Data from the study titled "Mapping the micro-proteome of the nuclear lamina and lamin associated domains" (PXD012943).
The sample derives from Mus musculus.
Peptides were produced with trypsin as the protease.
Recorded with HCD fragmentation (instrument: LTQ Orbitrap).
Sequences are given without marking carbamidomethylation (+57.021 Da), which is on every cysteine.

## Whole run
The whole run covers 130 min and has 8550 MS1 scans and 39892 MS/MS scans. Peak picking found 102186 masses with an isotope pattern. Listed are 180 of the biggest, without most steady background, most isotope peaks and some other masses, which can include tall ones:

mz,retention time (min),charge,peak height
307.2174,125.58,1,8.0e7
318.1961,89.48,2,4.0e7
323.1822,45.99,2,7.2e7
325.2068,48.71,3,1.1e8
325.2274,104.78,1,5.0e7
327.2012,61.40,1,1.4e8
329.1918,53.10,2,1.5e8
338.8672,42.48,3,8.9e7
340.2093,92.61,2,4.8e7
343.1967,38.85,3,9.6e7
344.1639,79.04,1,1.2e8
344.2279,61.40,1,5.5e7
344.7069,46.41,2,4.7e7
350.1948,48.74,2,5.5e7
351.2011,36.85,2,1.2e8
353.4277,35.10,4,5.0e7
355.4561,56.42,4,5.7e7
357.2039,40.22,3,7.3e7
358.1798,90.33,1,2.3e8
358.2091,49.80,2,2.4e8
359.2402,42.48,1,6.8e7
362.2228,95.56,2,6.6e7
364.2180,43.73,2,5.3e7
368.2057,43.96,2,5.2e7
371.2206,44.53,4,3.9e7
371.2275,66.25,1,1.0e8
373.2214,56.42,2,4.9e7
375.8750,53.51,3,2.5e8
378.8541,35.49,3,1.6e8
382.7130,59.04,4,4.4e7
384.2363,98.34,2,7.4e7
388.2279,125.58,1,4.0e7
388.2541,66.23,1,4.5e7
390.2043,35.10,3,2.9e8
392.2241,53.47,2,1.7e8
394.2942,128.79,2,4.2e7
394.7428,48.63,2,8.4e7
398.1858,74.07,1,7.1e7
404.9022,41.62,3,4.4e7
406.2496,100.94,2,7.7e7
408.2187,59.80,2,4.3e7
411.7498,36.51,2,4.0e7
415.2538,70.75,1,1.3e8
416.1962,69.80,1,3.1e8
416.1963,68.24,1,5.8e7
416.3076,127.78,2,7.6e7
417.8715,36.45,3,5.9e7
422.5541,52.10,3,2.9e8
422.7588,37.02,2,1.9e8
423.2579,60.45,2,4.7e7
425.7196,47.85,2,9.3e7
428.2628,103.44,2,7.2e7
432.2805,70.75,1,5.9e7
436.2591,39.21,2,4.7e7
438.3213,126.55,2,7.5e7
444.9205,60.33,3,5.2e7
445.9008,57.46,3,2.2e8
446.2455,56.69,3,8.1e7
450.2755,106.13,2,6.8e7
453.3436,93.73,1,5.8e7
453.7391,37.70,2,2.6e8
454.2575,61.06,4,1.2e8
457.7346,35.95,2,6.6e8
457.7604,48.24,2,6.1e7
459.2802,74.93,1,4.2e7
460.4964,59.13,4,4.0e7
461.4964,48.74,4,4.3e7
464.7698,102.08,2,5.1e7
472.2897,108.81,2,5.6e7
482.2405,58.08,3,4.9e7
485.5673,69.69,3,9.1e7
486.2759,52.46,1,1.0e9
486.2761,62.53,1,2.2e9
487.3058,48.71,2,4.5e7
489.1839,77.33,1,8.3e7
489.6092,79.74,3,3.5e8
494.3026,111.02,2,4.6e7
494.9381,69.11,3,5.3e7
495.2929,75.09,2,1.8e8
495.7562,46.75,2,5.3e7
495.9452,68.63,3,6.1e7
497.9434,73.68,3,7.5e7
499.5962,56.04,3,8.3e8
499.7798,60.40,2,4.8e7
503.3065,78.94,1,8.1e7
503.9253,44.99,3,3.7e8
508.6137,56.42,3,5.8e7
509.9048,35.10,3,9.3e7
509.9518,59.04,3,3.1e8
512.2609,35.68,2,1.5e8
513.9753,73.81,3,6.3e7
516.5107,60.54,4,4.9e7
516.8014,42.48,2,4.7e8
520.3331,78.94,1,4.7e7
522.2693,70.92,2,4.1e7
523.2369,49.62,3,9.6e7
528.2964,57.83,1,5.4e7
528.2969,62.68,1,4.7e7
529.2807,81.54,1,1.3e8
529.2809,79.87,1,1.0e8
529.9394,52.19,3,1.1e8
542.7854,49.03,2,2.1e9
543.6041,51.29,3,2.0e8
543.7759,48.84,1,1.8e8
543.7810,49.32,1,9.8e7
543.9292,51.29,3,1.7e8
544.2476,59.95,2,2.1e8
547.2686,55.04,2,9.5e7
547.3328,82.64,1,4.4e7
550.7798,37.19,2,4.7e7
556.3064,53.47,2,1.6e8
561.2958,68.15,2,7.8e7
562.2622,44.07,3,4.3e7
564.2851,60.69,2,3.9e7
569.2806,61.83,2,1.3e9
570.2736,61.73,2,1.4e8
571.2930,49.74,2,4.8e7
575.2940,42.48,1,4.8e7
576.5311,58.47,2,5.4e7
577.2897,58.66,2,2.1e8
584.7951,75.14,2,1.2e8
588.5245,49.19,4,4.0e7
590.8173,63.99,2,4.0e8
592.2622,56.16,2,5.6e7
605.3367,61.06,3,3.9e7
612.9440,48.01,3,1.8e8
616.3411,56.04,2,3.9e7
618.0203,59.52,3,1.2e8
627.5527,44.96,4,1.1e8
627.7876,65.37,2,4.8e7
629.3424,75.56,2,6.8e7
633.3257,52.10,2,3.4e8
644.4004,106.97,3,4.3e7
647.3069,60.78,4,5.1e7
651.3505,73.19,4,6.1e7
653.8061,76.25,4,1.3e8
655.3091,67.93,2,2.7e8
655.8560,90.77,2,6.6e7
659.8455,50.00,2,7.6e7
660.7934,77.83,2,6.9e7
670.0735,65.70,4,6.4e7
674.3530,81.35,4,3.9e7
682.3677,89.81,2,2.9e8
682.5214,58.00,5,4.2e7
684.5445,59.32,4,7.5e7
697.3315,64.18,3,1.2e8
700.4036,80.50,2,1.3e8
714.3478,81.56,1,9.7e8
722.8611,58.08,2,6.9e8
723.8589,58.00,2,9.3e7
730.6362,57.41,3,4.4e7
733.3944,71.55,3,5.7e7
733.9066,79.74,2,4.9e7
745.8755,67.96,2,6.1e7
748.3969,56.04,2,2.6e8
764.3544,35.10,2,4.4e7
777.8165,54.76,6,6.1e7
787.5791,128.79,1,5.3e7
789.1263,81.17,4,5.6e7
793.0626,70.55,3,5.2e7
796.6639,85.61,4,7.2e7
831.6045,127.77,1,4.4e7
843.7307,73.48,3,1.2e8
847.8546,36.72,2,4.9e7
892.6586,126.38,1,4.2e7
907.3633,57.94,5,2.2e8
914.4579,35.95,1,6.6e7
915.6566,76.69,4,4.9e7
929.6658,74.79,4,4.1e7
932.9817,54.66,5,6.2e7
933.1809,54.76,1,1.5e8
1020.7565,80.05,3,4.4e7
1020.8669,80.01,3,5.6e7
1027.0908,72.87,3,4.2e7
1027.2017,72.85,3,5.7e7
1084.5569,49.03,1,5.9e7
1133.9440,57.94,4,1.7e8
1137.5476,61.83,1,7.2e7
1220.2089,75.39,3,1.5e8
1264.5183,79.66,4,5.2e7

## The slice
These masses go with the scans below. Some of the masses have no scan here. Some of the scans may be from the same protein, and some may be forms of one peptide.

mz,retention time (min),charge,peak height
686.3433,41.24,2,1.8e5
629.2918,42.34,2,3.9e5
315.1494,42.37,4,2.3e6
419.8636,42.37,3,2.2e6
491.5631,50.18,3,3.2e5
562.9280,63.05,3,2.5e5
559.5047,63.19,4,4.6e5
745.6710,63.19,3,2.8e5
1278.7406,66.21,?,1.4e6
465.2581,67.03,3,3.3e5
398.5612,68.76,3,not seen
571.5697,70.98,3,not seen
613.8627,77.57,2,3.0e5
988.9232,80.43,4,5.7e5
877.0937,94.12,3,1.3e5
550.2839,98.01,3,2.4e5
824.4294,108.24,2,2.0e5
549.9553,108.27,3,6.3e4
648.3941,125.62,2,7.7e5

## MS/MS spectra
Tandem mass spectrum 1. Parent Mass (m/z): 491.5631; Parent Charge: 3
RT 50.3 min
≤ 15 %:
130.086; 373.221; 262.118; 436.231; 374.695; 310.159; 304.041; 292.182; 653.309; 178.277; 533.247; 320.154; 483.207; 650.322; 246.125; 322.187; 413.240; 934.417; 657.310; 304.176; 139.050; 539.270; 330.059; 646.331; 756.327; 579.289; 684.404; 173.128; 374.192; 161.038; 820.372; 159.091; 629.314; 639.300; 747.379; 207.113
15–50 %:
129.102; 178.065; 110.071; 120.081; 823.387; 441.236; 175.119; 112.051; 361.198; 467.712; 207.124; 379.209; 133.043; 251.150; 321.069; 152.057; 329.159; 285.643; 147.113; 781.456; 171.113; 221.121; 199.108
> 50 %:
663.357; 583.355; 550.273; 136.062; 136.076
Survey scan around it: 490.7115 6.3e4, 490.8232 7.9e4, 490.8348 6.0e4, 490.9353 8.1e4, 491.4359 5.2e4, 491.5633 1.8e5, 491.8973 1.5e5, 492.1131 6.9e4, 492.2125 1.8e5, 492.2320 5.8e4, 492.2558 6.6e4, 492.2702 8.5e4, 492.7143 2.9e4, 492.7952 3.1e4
Candidates: {"RFHESYNFNMK": "high, 99%"}
From: Histone acetyltransferase KAT7 (Kat7, Q5SVQ0)
Annotation: 147.113: y1 +K, 539.270: y4 +FNM, 653.309: y5 +N, 304.176: b2 +RF, 441.236: b3 +H, 221.121: b3++, 285.643: b4++ +E, 657.310: b5 +S, 329.159: b5++, 820.372: b6 +Y, 934.417: b7 +N, 467.712: b7++, 129.102: y1-H2O, 130.086: y1-NH3, 639.300: b5-H2O, 320.154: b5-H2O++, 413.240: a3, 629.314: a5, 110.071: imm H, 120.081: imm F, 136.076: imm Y

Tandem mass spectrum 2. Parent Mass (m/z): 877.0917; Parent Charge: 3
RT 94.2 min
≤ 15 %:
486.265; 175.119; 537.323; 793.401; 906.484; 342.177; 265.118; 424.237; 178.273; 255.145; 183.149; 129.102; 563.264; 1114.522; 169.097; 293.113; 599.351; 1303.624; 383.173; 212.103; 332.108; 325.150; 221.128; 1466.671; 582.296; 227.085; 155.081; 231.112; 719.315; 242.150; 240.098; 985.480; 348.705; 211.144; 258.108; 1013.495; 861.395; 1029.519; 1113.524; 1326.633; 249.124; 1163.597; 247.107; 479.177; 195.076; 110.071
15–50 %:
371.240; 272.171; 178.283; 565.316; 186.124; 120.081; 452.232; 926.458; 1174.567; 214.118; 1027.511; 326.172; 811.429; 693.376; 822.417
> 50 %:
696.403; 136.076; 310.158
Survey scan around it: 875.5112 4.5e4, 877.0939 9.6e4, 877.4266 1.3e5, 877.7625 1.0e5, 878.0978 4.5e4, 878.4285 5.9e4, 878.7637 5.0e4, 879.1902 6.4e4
Candidates: {"NVQPK(bio)IQEYEFTDDPIDVPR": "fairly high, 90%"}
From: Transcriptional adapter 3 (Tada3, Q8R0L9)
Annotation: 175.119: y1 +R, 272.171: y2 +P, 371.240: y3 +V, 186.124: y3++, 486.265: y4 +D, 599.351: y5 +I, 696.403: y6 +P, 348.705: y6++, 811.429: y7 +D, 926.458: y8 +D, 1027.511: y9 +T, 1174.567: y10 +F, 1303.624: y11 +E, 1466.671: y12 +Y, 214.118: b2 +NV, 342.177: b3 +Q, 793.401: b5 +PK(bio), 906.484: b6 +I, 1163.597: b8 +QE, 582.296: b8++, 255.145: y2-NH3, 325.150: b3-NH3, 183.149: int(PI-CO), 211.144: int(PI), 221.128: int(FT-CO), 231.112: int(FT-H2O), 240.098: int(QE-H2O), 242.150: int(IQ), 249.124: int(FT), 258.108: int(QE), 265.118: int(EY-CO), 293.113: int(EY), 326.172: int(DPI), 332.108: int(TDD), 424.237: int(PK(bio)-CO), 452.232: int(PK(bio)), 479.177: int(FTDD), 565.316: int(PK(bio)I), 693.376: int(QPK(bio)I), 822.417: int(PK(bio)IQE), 985.480: int(PK(bio)IQEY), 120.081: imm F, 136.076: imm Y

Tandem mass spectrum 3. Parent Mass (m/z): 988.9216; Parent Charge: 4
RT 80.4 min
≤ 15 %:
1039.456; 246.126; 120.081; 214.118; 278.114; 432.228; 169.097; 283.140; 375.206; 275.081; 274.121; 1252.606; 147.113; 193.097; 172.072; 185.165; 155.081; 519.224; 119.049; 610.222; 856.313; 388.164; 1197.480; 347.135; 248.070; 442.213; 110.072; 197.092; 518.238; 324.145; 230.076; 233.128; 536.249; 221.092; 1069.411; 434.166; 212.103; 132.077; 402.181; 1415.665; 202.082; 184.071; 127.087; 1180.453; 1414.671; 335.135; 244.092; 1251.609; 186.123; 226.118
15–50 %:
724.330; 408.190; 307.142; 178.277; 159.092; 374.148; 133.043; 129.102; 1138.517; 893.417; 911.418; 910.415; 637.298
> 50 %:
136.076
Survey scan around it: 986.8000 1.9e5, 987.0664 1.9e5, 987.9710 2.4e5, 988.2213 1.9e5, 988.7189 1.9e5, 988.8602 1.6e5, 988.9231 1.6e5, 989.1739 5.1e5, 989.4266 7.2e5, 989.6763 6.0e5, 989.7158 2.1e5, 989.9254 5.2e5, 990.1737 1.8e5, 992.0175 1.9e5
Candidates: {"VNCIQWHQDNDCLYSCSDDKYIVEWSTQTCK": "fairly high, 90%"}
From: WD repeat-containing protein 43 (Wdr43, Q6ZQL4)
Annotation: 147.113: y1 +K, 307.142: y2 +C, 408.190: y3 +T, 536.249: y4 +Q, 637.298: y5 +T, 724.330: y6 +S, 910.415: y7 +W, 1039.456: y8 +E, 1138.517: y9 +V, 1251.609: y10 +I, 1414.671: y11 +Y, 214.118: b2 +VN, 374.148: b3 +C, 129.102: y1-H2O, 518.238: y4-H2O, 519.224: y4-NH3, 197.092: b2-NH3, 186.123: a2, 202.082: int(DN-CO), 230.076: int(DN), 244.092: int(QD), 246.126: int(CI-CO), 248.070: int(SC), 274.121: int(CI), 275.081: int(NC), 324.145: int(WH), 388.164: int(NCI), 402.181: int(CIQ), 110.072: imm H, 133.043: imm C(cam), 136.076: imm Y, 159.092: imm W, 911.418: y7 iso1, 1415.665: y11 iso1

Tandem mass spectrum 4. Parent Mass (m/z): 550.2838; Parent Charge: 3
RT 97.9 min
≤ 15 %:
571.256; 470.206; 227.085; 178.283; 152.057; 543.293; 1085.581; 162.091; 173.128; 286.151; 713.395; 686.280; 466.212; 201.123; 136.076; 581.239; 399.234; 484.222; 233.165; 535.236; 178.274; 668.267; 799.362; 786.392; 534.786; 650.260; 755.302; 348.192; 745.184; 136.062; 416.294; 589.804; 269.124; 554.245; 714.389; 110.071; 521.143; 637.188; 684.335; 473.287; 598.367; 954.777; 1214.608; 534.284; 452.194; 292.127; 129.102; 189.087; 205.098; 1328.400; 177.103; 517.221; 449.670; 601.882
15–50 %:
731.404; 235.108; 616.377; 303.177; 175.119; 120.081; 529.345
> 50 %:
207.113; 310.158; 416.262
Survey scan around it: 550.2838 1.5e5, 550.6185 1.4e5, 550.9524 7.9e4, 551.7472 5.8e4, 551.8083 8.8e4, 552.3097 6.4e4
Candidates: {"FPYYFSLTVDLQR": "fairly high, 90%", "LVASMDDSVDSLLQR": "very low, 10%"}
From: Vomeronasal type-1 receptor (Gm4207, Q3B809)
Annotation for the first candidate: 175.119: y1 +R, 303.177: y2 +Q, 416.262: y3 +L, 731.404: y6 +TVD, 571.256: b4, 286.151: y2-NH3, 399.234: y3-NH3, 713.395: y6-H2O, 348.192: int(FSL), 120.081: imm F, 136.076: imm Y

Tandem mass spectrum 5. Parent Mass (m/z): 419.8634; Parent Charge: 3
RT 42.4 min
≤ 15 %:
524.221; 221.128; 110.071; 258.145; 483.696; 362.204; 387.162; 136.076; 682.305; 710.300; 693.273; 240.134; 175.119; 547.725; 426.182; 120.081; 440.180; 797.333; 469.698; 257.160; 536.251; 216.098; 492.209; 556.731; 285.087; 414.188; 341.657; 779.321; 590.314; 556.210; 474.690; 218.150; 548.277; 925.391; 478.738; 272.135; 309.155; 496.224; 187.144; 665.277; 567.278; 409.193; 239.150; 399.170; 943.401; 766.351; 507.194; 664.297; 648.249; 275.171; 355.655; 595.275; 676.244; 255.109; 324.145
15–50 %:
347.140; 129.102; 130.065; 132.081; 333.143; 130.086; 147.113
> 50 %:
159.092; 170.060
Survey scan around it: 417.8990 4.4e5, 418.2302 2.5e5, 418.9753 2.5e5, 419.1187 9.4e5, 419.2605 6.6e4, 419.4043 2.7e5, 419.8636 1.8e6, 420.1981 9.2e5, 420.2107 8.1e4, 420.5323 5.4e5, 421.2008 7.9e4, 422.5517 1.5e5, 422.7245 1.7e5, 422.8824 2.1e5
Candidates: {"WDDRHWSQK": "high, 99%"}
From: Probable ATP-dependent RNA helicase DDX23 (Ddx23, D3Z0M9)
Annotation: 147.113: y1 +K, 275.171: y2 +Q, 362.204: y3 +S, 548.277: y4 +W, 478.738: y7++ +DRH, 536.251: y8++ +D, 710.300: b5, 355.655: b5++, 492.209: b7++ +WS, 129.102: y1-H2O, 130.086: y1-NH3, 257.160: y2-H2O, 258.145: y2-NH3, 556.210: b4-NH3, 693.273: b5-NH3, 347.140: b5-NH3++, 440.180: b6-NH3++, 483.696: b7-NH3++, 547.725: b8-NH3++, 682.305: a5, 414.188: parent-NH3+++, 216.098: int(SQ), 272.135: int(DR), 324.145: int(HW), 387.162: int(DDR), 409.193: int(DRH), 524.221: int(DDRH), 567.278: int(RHWS), 595.275: int(DRHW), 110.071: imm H, 159.092: imm W

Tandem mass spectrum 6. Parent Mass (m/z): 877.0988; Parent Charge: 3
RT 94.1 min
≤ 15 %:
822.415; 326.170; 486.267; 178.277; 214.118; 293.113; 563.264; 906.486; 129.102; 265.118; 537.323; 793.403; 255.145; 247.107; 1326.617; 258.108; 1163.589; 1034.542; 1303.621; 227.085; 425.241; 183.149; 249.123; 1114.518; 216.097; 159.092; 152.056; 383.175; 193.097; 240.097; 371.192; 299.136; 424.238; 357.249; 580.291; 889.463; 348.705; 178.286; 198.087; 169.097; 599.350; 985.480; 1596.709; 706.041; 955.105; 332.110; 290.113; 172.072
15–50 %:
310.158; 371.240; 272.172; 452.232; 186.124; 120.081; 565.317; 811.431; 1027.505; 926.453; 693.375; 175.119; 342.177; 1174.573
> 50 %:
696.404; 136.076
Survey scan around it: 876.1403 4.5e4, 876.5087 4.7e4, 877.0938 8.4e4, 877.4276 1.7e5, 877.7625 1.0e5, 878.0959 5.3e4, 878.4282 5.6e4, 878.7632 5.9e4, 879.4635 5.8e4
Same precursor as scan 2 and at about the same time. Shared peaks include that scan's y5, y6, y6++, y7, y8, y9, y10 and y11.
Candidates: {"NVQPK(bio)IQEYEFTDDPIDVPR": "fairly high, 90%"}
From: Transcriptional adapter 3 (Tada3, Q8R0L9)
Annotation: 175.119: y1 +R, 272.172: y2 +P, 371.240: y3 +V, 186.124: y3++, 486.267: y4 +D, 599.350: y5 +I, 696.404: y6 +P, 348.705: y6++, 811.431: y7 +D, 926.453: y8 +D, 1027.505: y9 +T, 1174.573: y10 +F, 1303.621: y11 +E, 214.118: b2 +NV, 342.177: b3 +Q, 793.403: b5 +PK(bio), 906.486: b6 +I, 1034.542: b7 +Q, 1163.589: b8 +E, 255.145: y2-NH3, 889.463: b6-NH3, 240.097: int(QE-H2O), 249.123: int(FT), 258.108: int(QE), 265.118: int(EY-CO), 293.113: int(EY), 326.170: int(DPI), 332.110: int(TDD), 371.192: int(IQE), 424.238: int(PK(bio)-CO), 425.241: int(PIDV), 452.232: int(PK(bio)), 565.317: int(PK(bio)I), 580.291: int(QPK(bio)), 693.375: int(QPK(bio)I), 822.415: int(PK(bio)IQE), 985.480: int(PK(bio)IQEY), 120.081: imm F, 136.076: imm Y

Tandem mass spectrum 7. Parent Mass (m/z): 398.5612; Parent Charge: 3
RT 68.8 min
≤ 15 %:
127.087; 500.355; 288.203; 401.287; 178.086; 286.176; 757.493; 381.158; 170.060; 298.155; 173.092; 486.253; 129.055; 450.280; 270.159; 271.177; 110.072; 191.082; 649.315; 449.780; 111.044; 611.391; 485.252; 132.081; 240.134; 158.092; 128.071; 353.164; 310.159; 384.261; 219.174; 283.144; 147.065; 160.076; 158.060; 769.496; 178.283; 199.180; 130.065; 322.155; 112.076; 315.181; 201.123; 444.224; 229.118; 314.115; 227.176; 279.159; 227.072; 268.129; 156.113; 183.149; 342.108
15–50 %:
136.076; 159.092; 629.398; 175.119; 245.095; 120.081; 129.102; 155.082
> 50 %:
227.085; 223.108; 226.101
Candidates: {"SYWKEVLLR": "high, 99%"}
From: Histone acetyltransferase KAT7 (Kat7, Q5SVQ0)
Annotation: 175.119: y1 +R, 288.203: y2 +L, 401.287: y3 +L, 500.355: y4 +V, 629.398: y5 +E, 757.493: y6 +K, 283.144: b4++, 158.092: y1-NH3, 271.177: y2-NH3, 384.261: y3-NH3, 611.391: y5-H2O, 223.108: a2, 444.224: int(WKE), 136.076: imm Y, 159.092: imm W

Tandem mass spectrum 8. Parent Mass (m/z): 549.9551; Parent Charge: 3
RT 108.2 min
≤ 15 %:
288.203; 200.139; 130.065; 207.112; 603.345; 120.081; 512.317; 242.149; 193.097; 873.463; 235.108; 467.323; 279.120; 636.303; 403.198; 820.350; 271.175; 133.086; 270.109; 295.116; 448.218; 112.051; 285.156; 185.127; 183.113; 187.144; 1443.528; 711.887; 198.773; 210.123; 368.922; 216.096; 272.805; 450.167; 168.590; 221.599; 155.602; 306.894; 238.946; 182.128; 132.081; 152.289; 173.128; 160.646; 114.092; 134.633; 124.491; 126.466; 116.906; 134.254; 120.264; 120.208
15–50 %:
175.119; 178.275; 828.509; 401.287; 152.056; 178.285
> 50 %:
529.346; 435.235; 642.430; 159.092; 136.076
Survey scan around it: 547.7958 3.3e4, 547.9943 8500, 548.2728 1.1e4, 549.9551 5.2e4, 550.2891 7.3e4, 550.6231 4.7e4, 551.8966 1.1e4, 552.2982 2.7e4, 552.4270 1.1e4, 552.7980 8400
Candidates: {"QVGYEDQWLQLLR": "high, 99%"}
From: Multifunctional procollagen lysine hydroxylase and glycosyltransferase LH3 (Plod3, Q9R0E1)
Annotation: 175.119: y1 +R, 288.203: y2 +L, 401.287: y3 +L, 529.346: y4 +Q, 642.430: y5 +L, 828.509: y6 +W, 285.156: b3 +QVG, 448.218: b4 +Y, 820.350: b7 +EDQ, 271.175: y2-NH3, 512.317: y4-NH3, 210.123: b2-H2O, 200.139: a2, 242.149: int(LQ), 136.076: imm Y, 159.092: imm W

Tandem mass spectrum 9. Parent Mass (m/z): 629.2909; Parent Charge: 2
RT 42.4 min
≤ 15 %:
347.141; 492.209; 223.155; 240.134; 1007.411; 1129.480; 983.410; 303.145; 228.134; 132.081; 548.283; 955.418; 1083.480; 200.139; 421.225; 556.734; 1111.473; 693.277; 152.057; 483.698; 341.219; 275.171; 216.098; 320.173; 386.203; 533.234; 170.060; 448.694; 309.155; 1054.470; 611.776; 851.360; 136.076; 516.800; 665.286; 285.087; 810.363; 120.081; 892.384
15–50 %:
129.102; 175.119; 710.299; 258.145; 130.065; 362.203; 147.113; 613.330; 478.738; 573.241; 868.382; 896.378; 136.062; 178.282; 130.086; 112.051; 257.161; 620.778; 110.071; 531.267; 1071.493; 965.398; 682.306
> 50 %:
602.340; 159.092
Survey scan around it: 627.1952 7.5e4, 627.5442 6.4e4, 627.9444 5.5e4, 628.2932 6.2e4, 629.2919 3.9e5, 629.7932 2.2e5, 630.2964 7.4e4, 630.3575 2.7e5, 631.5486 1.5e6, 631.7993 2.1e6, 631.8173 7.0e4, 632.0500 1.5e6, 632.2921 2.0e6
The same neutral mass as scan 5, in a different charge state and at about the same time. Recurring here: scan 5's b5, b7++, y1, y2, y3, y4 and y7++.
Candidates: {"WDDRHWSQK": "high, 99%"}
From: Probable ATP-dependent RNA helicase DDX23 (Ddx23, D3Z0M9)
Annotation: 147.113: y1 +K, 275.171: y2 +Q, 362.203: y3 +S, 548.283: y4 +W, 421.225: y6++ +RH, 478.738: y7++ +D, 1071.493: y8 +D, 573.241: b4, 710.299: b5 +H, 896.378: b6 +W, 448.694: b6++, 983.410: b7 +S, 492.209: b7++, 1111.473: b8 +Q, 129.102: y1-H2O, 130.086: y1-NH3, 257.161: y2-H2O, 258.145: y2-NH3, 1054.470: y8-NH3, 693.277: b5-NH3, 347.141: b5-NH3++, 965.398: b7-H2O, 483.698: b7-NH3++, 682.306: a5, 868.382: a6, 955.418: a7, 1083.480: a8, 620.778: parent-NH3++, 216.098: int(SQ), 110.071: imm H, 159.092: imm W

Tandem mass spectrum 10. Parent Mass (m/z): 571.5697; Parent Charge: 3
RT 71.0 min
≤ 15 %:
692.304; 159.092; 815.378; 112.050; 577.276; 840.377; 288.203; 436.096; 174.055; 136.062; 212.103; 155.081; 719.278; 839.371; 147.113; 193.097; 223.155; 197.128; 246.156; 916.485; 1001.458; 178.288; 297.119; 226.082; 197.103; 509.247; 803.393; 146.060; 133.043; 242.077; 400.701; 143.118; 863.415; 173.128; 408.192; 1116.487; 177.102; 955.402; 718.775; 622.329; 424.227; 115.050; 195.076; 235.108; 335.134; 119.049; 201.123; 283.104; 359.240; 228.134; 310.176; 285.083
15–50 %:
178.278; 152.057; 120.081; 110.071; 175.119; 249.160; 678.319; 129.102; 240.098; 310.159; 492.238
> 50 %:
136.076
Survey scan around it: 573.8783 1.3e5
Candidates: {"YLCCDWHWTTDR": "high, 99%"}
From: Elongator complex protein 1 (Elp1, Q7TT37)
Annotation: 175.119: y1 +R, 492.238: y4 +TTD, 678.319: y5 +W, 815.378: y6 +H, 408.192: y6++, 1001.458: y7 +W, 1116.487: y8 +D, 718.775: y10++ +CC, 249.160: a2, 436.096: int(CCD), 110.071: imm H, 133.043: imm C(cam), 136.076: imm Y, 159.092: imm W

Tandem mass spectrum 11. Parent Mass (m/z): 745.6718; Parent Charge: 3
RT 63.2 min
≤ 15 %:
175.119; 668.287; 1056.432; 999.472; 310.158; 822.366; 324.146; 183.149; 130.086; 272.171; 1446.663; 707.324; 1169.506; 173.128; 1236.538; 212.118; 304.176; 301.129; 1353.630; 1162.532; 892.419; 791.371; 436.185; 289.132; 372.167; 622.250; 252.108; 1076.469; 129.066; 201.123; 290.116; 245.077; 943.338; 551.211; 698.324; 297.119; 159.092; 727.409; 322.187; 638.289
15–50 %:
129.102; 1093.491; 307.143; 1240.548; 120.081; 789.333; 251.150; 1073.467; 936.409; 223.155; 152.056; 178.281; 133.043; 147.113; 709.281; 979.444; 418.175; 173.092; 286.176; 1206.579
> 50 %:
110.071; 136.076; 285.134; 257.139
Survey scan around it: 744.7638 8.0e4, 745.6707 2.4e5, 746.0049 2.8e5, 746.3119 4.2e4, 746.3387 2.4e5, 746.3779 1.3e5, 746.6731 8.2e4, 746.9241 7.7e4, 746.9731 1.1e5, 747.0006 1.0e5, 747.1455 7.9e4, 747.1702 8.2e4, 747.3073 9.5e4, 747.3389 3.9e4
Candidates: {"HFSISGCPLYHNLSADECK": "high, 99%"}
From: Histone acetyltransferase KAT7 (Kat7, Q5SVQ0)
Annotation: 147.113: y1 +K, 307.143: y2 +C, 436.185: y3 +E, 551.211: y4 +D, 622.250: y5 +A, 709.281: y6 +S, 822.366: y7 +L, 936.409: y8 +N, 1073.467: y9 +H, 1236.538: y10 +Y, 1446.663: y12 +PL, 285.134: b2 +HF, 372.167: b3 +S, 789.333: b7, 999.472: b9 +PL, 1162.532: b10 +Y, 707.324: b12++ +HN, 129.102: y1-H2O, 130.086: y1-NH3, 289.132: y2-H2O, 290.116: y2-NH3, 418.175: y3-H2O, 1056.432: y9-NH3, 257.139: a2, 173.128: int(SI-CO), 201.123: int(SI), 245.077: int(DE), 252.108: int(HN), 301.129: int(YH), 110.071: imm H, 120.081: imm F, 133.043: imm C(cam), 136.076: imm Y
Probably co-isolated: TALINSTGEEVAMR [z=2] - 173.092: b2, 175.119: y1, 286.176: b3, 791.371: y7, 892.419: y8, 979.444: y9, 1093.491: y10, 1206.579: y11

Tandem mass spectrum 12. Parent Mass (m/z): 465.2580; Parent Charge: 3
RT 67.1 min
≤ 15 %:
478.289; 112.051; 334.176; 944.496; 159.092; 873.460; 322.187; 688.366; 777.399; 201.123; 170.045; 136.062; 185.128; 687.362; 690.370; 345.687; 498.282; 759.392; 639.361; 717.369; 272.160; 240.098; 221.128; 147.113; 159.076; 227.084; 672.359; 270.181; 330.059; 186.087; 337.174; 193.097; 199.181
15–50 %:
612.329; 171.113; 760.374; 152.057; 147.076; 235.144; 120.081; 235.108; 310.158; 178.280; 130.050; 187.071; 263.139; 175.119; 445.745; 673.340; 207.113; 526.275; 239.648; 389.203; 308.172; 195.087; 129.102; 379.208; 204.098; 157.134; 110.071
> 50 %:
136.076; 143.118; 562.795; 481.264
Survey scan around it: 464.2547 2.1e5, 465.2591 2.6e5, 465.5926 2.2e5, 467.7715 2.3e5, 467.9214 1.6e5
Candidates: {"GIVYAISPDRFR": "high, 99%"}
From: Serine/threonine-protein kinase DCLK1 (Dclk1, Q9JLM8)
Annotation: 175.119: y1 +R, 322.187: y2 +F, 478.289: y3 +R, 239.648: y3++, 690.370: y5 +PD, 345.687: y5++, 777.399: y6 +S, 389.203: y6++, 445.745: y7++ +I, 481.264: y8++ +A, 562.795: y9++ +Y, 612.329: y10++ +V, 171.113: b2 +GI, 270.181: b3 +V, 672.359: y5-H2O, 673.340: y5-NH3, 337.174: y5-NH3++, 759.392: y6-H2O, 760.374: y6-NH3, 873.460: y7-NH3, 944.496: y8-NH3, 143.118: a2, 157.134: int(AI-CO), 185.128: int(AI), 201.123: int(IS), 207.113: int(YA-CO), 235.108: int(YA), 235.144: int(VY-CO), 263.139: int(VY), 272.160: int(AIS), 334.176: int(VYA), 120.081: imm F, 136.076: imm Y

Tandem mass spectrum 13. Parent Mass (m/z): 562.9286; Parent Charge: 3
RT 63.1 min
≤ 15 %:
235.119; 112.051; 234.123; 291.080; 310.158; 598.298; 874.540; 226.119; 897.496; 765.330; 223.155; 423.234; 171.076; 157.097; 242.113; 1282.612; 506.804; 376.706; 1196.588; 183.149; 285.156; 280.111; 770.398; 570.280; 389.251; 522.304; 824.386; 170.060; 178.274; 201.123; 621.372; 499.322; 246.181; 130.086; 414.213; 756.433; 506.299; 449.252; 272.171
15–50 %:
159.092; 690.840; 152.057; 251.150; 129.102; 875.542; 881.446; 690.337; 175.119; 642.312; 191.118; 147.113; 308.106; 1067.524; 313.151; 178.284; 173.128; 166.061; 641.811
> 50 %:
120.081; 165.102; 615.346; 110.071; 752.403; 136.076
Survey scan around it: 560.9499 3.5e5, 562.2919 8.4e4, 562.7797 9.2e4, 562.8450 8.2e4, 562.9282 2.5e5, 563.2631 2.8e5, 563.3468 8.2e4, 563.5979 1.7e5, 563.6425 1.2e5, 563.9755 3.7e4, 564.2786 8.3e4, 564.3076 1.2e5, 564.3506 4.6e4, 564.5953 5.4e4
Candidates: {"FCPSGAWEHPETLR": "high, 99%"}
From: General transcription factor 3C polypeptide 2 (Gtf3c2, Q8BL74)
Annotation: 175.119: y1 +R, 389.251: y3 +TL, 615.346: y5 +PE, 752.403: y6 +H, 376.706: y6++, 881.446: y7 +E, 1067.524: y8 +W, 598.298: y10++ +GA, 1282.612: y11 +S, 641.811: y11++, 690.337: y12++ +P, 308.106: b2 +FC, 280.111: a2, 235.119: int(HP), 242.113: int(PSG), 313.151: int(PSGA), 110.071: imm H, 120.081: imm F, 159.092: imm W, 690.840: y12++ iso1

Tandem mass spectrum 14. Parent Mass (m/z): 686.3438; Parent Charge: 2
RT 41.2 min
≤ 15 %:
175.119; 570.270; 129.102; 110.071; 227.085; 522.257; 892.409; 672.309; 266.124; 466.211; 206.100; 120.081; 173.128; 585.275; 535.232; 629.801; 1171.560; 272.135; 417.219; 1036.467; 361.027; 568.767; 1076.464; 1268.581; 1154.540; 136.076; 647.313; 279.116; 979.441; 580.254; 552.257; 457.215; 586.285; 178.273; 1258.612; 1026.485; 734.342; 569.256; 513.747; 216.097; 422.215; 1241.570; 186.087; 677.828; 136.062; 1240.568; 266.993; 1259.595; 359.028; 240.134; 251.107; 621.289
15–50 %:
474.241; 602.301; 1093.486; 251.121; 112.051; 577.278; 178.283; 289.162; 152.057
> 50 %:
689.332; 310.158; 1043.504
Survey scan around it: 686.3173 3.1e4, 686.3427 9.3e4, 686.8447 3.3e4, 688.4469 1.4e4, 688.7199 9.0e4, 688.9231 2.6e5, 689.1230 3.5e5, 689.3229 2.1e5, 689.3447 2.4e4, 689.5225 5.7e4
Candidates: {"LSQK(bio)SQGQNR": "fairly high, 90%"}
From: Origin recognition complex subunit 2 (Orc2, Q60862)
Annotation: 175.119: y1 +R, 289.162: y2 +N, 417.219: y3 +Q, 474.241: y4 +G, 602.301: y5 +Q, 689.332: y6 +S, 1043.504: y7 +K(bio), 522.257: y7++, 1171.560: y8 +Q, 586.285: y8++, 629.801: y9++ +S, 272.135: y2-NH3, 457.215: y4-NH3, 585.275: y5-NH3, 672.309: y6-NH3, 1026.485: y7-NH3, 513.747: y7-NH3++, 1154.540: y8-NH3, 577.278: y8-H2O++, 1241.570: y9-NH3, 621.289: y9-NH3++, 173.128: a2, 677.828: parent-NH3++, 186.087: int(QG), 216.097: int(SQ), 552.257: int(SQK(bio)-H2O), 570.270: int(SQK(bio))

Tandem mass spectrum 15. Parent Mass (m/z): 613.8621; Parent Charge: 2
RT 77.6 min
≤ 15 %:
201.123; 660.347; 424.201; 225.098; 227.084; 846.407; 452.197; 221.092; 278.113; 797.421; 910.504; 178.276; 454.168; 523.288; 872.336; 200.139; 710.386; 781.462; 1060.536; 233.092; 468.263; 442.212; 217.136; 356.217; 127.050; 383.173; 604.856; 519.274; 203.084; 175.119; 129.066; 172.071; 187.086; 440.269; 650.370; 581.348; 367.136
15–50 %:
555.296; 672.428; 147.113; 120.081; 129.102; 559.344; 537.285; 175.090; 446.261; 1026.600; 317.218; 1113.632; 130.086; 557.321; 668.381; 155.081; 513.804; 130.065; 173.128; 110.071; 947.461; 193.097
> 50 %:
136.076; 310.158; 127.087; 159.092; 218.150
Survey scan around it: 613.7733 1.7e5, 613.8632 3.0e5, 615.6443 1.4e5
Candidates: {"LSK(bio)LLEVAK": "fairly high, 90%"}
From: Bromodomain adjacent to zinc finger domain protein 2B (Baz2b, A2AUY4)
Annotation: 147.113: y1 +K, 218.150: y2 +A, 317.218: y3 +V, 446.261: y4 +E, 559.344: y5 +L, 672.428: y6 +L, 1026.600: y7 +K(bio), 513.804: y7++, 1113.632: y8 +S, 557.321: y8++, 201.123: b2 +LS, 555.296: b3 +K(bio), 668.381: b4 +L, 781.462: b5 +L, 910.504: b6 +E, 129.102: y1-H2O, 130.086: y1-NH3, 200.139: y2-H2O, 537.285: b3-H2O, 650.370: b4-H2O, 173.128: a2, 604.856: parent-H2O++, 356.217: int(LLE), 581.348: int(K(bio)LL), 710.386: int(K(bio)LLE)

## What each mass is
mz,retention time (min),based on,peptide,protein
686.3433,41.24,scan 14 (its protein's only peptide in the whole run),LSQK(bio)SQGQNR,Orc2 (rests on one peptide)
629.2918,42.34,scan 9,WDDRHWSQK,Ddx23
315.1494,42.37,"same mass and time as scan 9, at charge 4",WDDRHWSQK,Ddx23
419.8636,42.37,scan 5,WDDRHWSQK,Ddx23
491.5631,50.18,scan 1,RFHESYNFNMK,Kat7
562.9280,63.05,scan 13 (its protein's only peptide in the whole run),FCPSGAWEHPETLR,Gtf3c2 (rests on one peptide)
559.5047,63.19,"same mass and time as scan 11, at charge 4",HFSISGCPLYHNLSADECK,Kat7
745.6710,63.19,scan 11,HFSISGCPLYHNLSADECK,Kat7
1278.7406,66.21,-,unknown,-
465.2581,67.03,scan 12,GIVYAISPDRFR,Dclk1
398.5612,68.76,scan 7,SYWKEVLLR,Kat7
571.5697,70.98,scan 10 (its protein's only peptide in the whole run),YLCCDWHWTTDR,Elp1 (rests on one peptide)
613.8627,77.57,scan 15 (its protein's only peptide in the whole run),LSK(bio)LLEVAK,Baz2b (rests on one peptide)
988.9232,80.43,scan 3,VNCIQWHQDNDCLYSCSDDKYIVEWSTQTCK,Wdr43
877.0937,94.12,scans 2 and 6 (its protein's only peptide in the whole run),NVQPK(bio)IQEYEFTDDPIDVPR,Tada3 (rests on one peptide)
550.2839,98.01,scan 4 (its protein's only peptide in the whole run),FPYYFSLTVDLQR,Vomeronasal type-1 receptor (Q3B809) (rests on one peptide)
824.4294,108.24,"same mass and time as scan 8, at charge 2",QVGYEDQWLQLLR,Plod3
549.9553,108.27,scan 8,QVGYEDQWLQLLR,Plod3
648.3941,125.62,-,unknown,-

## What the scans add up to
- Scans 1, 7 and 11: 3 peptides of Histone acetyltransferase KAT7 (Kat7, Q5SVQ0). These scans cover residues 176-186, 205-223 and 523-531 of its 613 residues.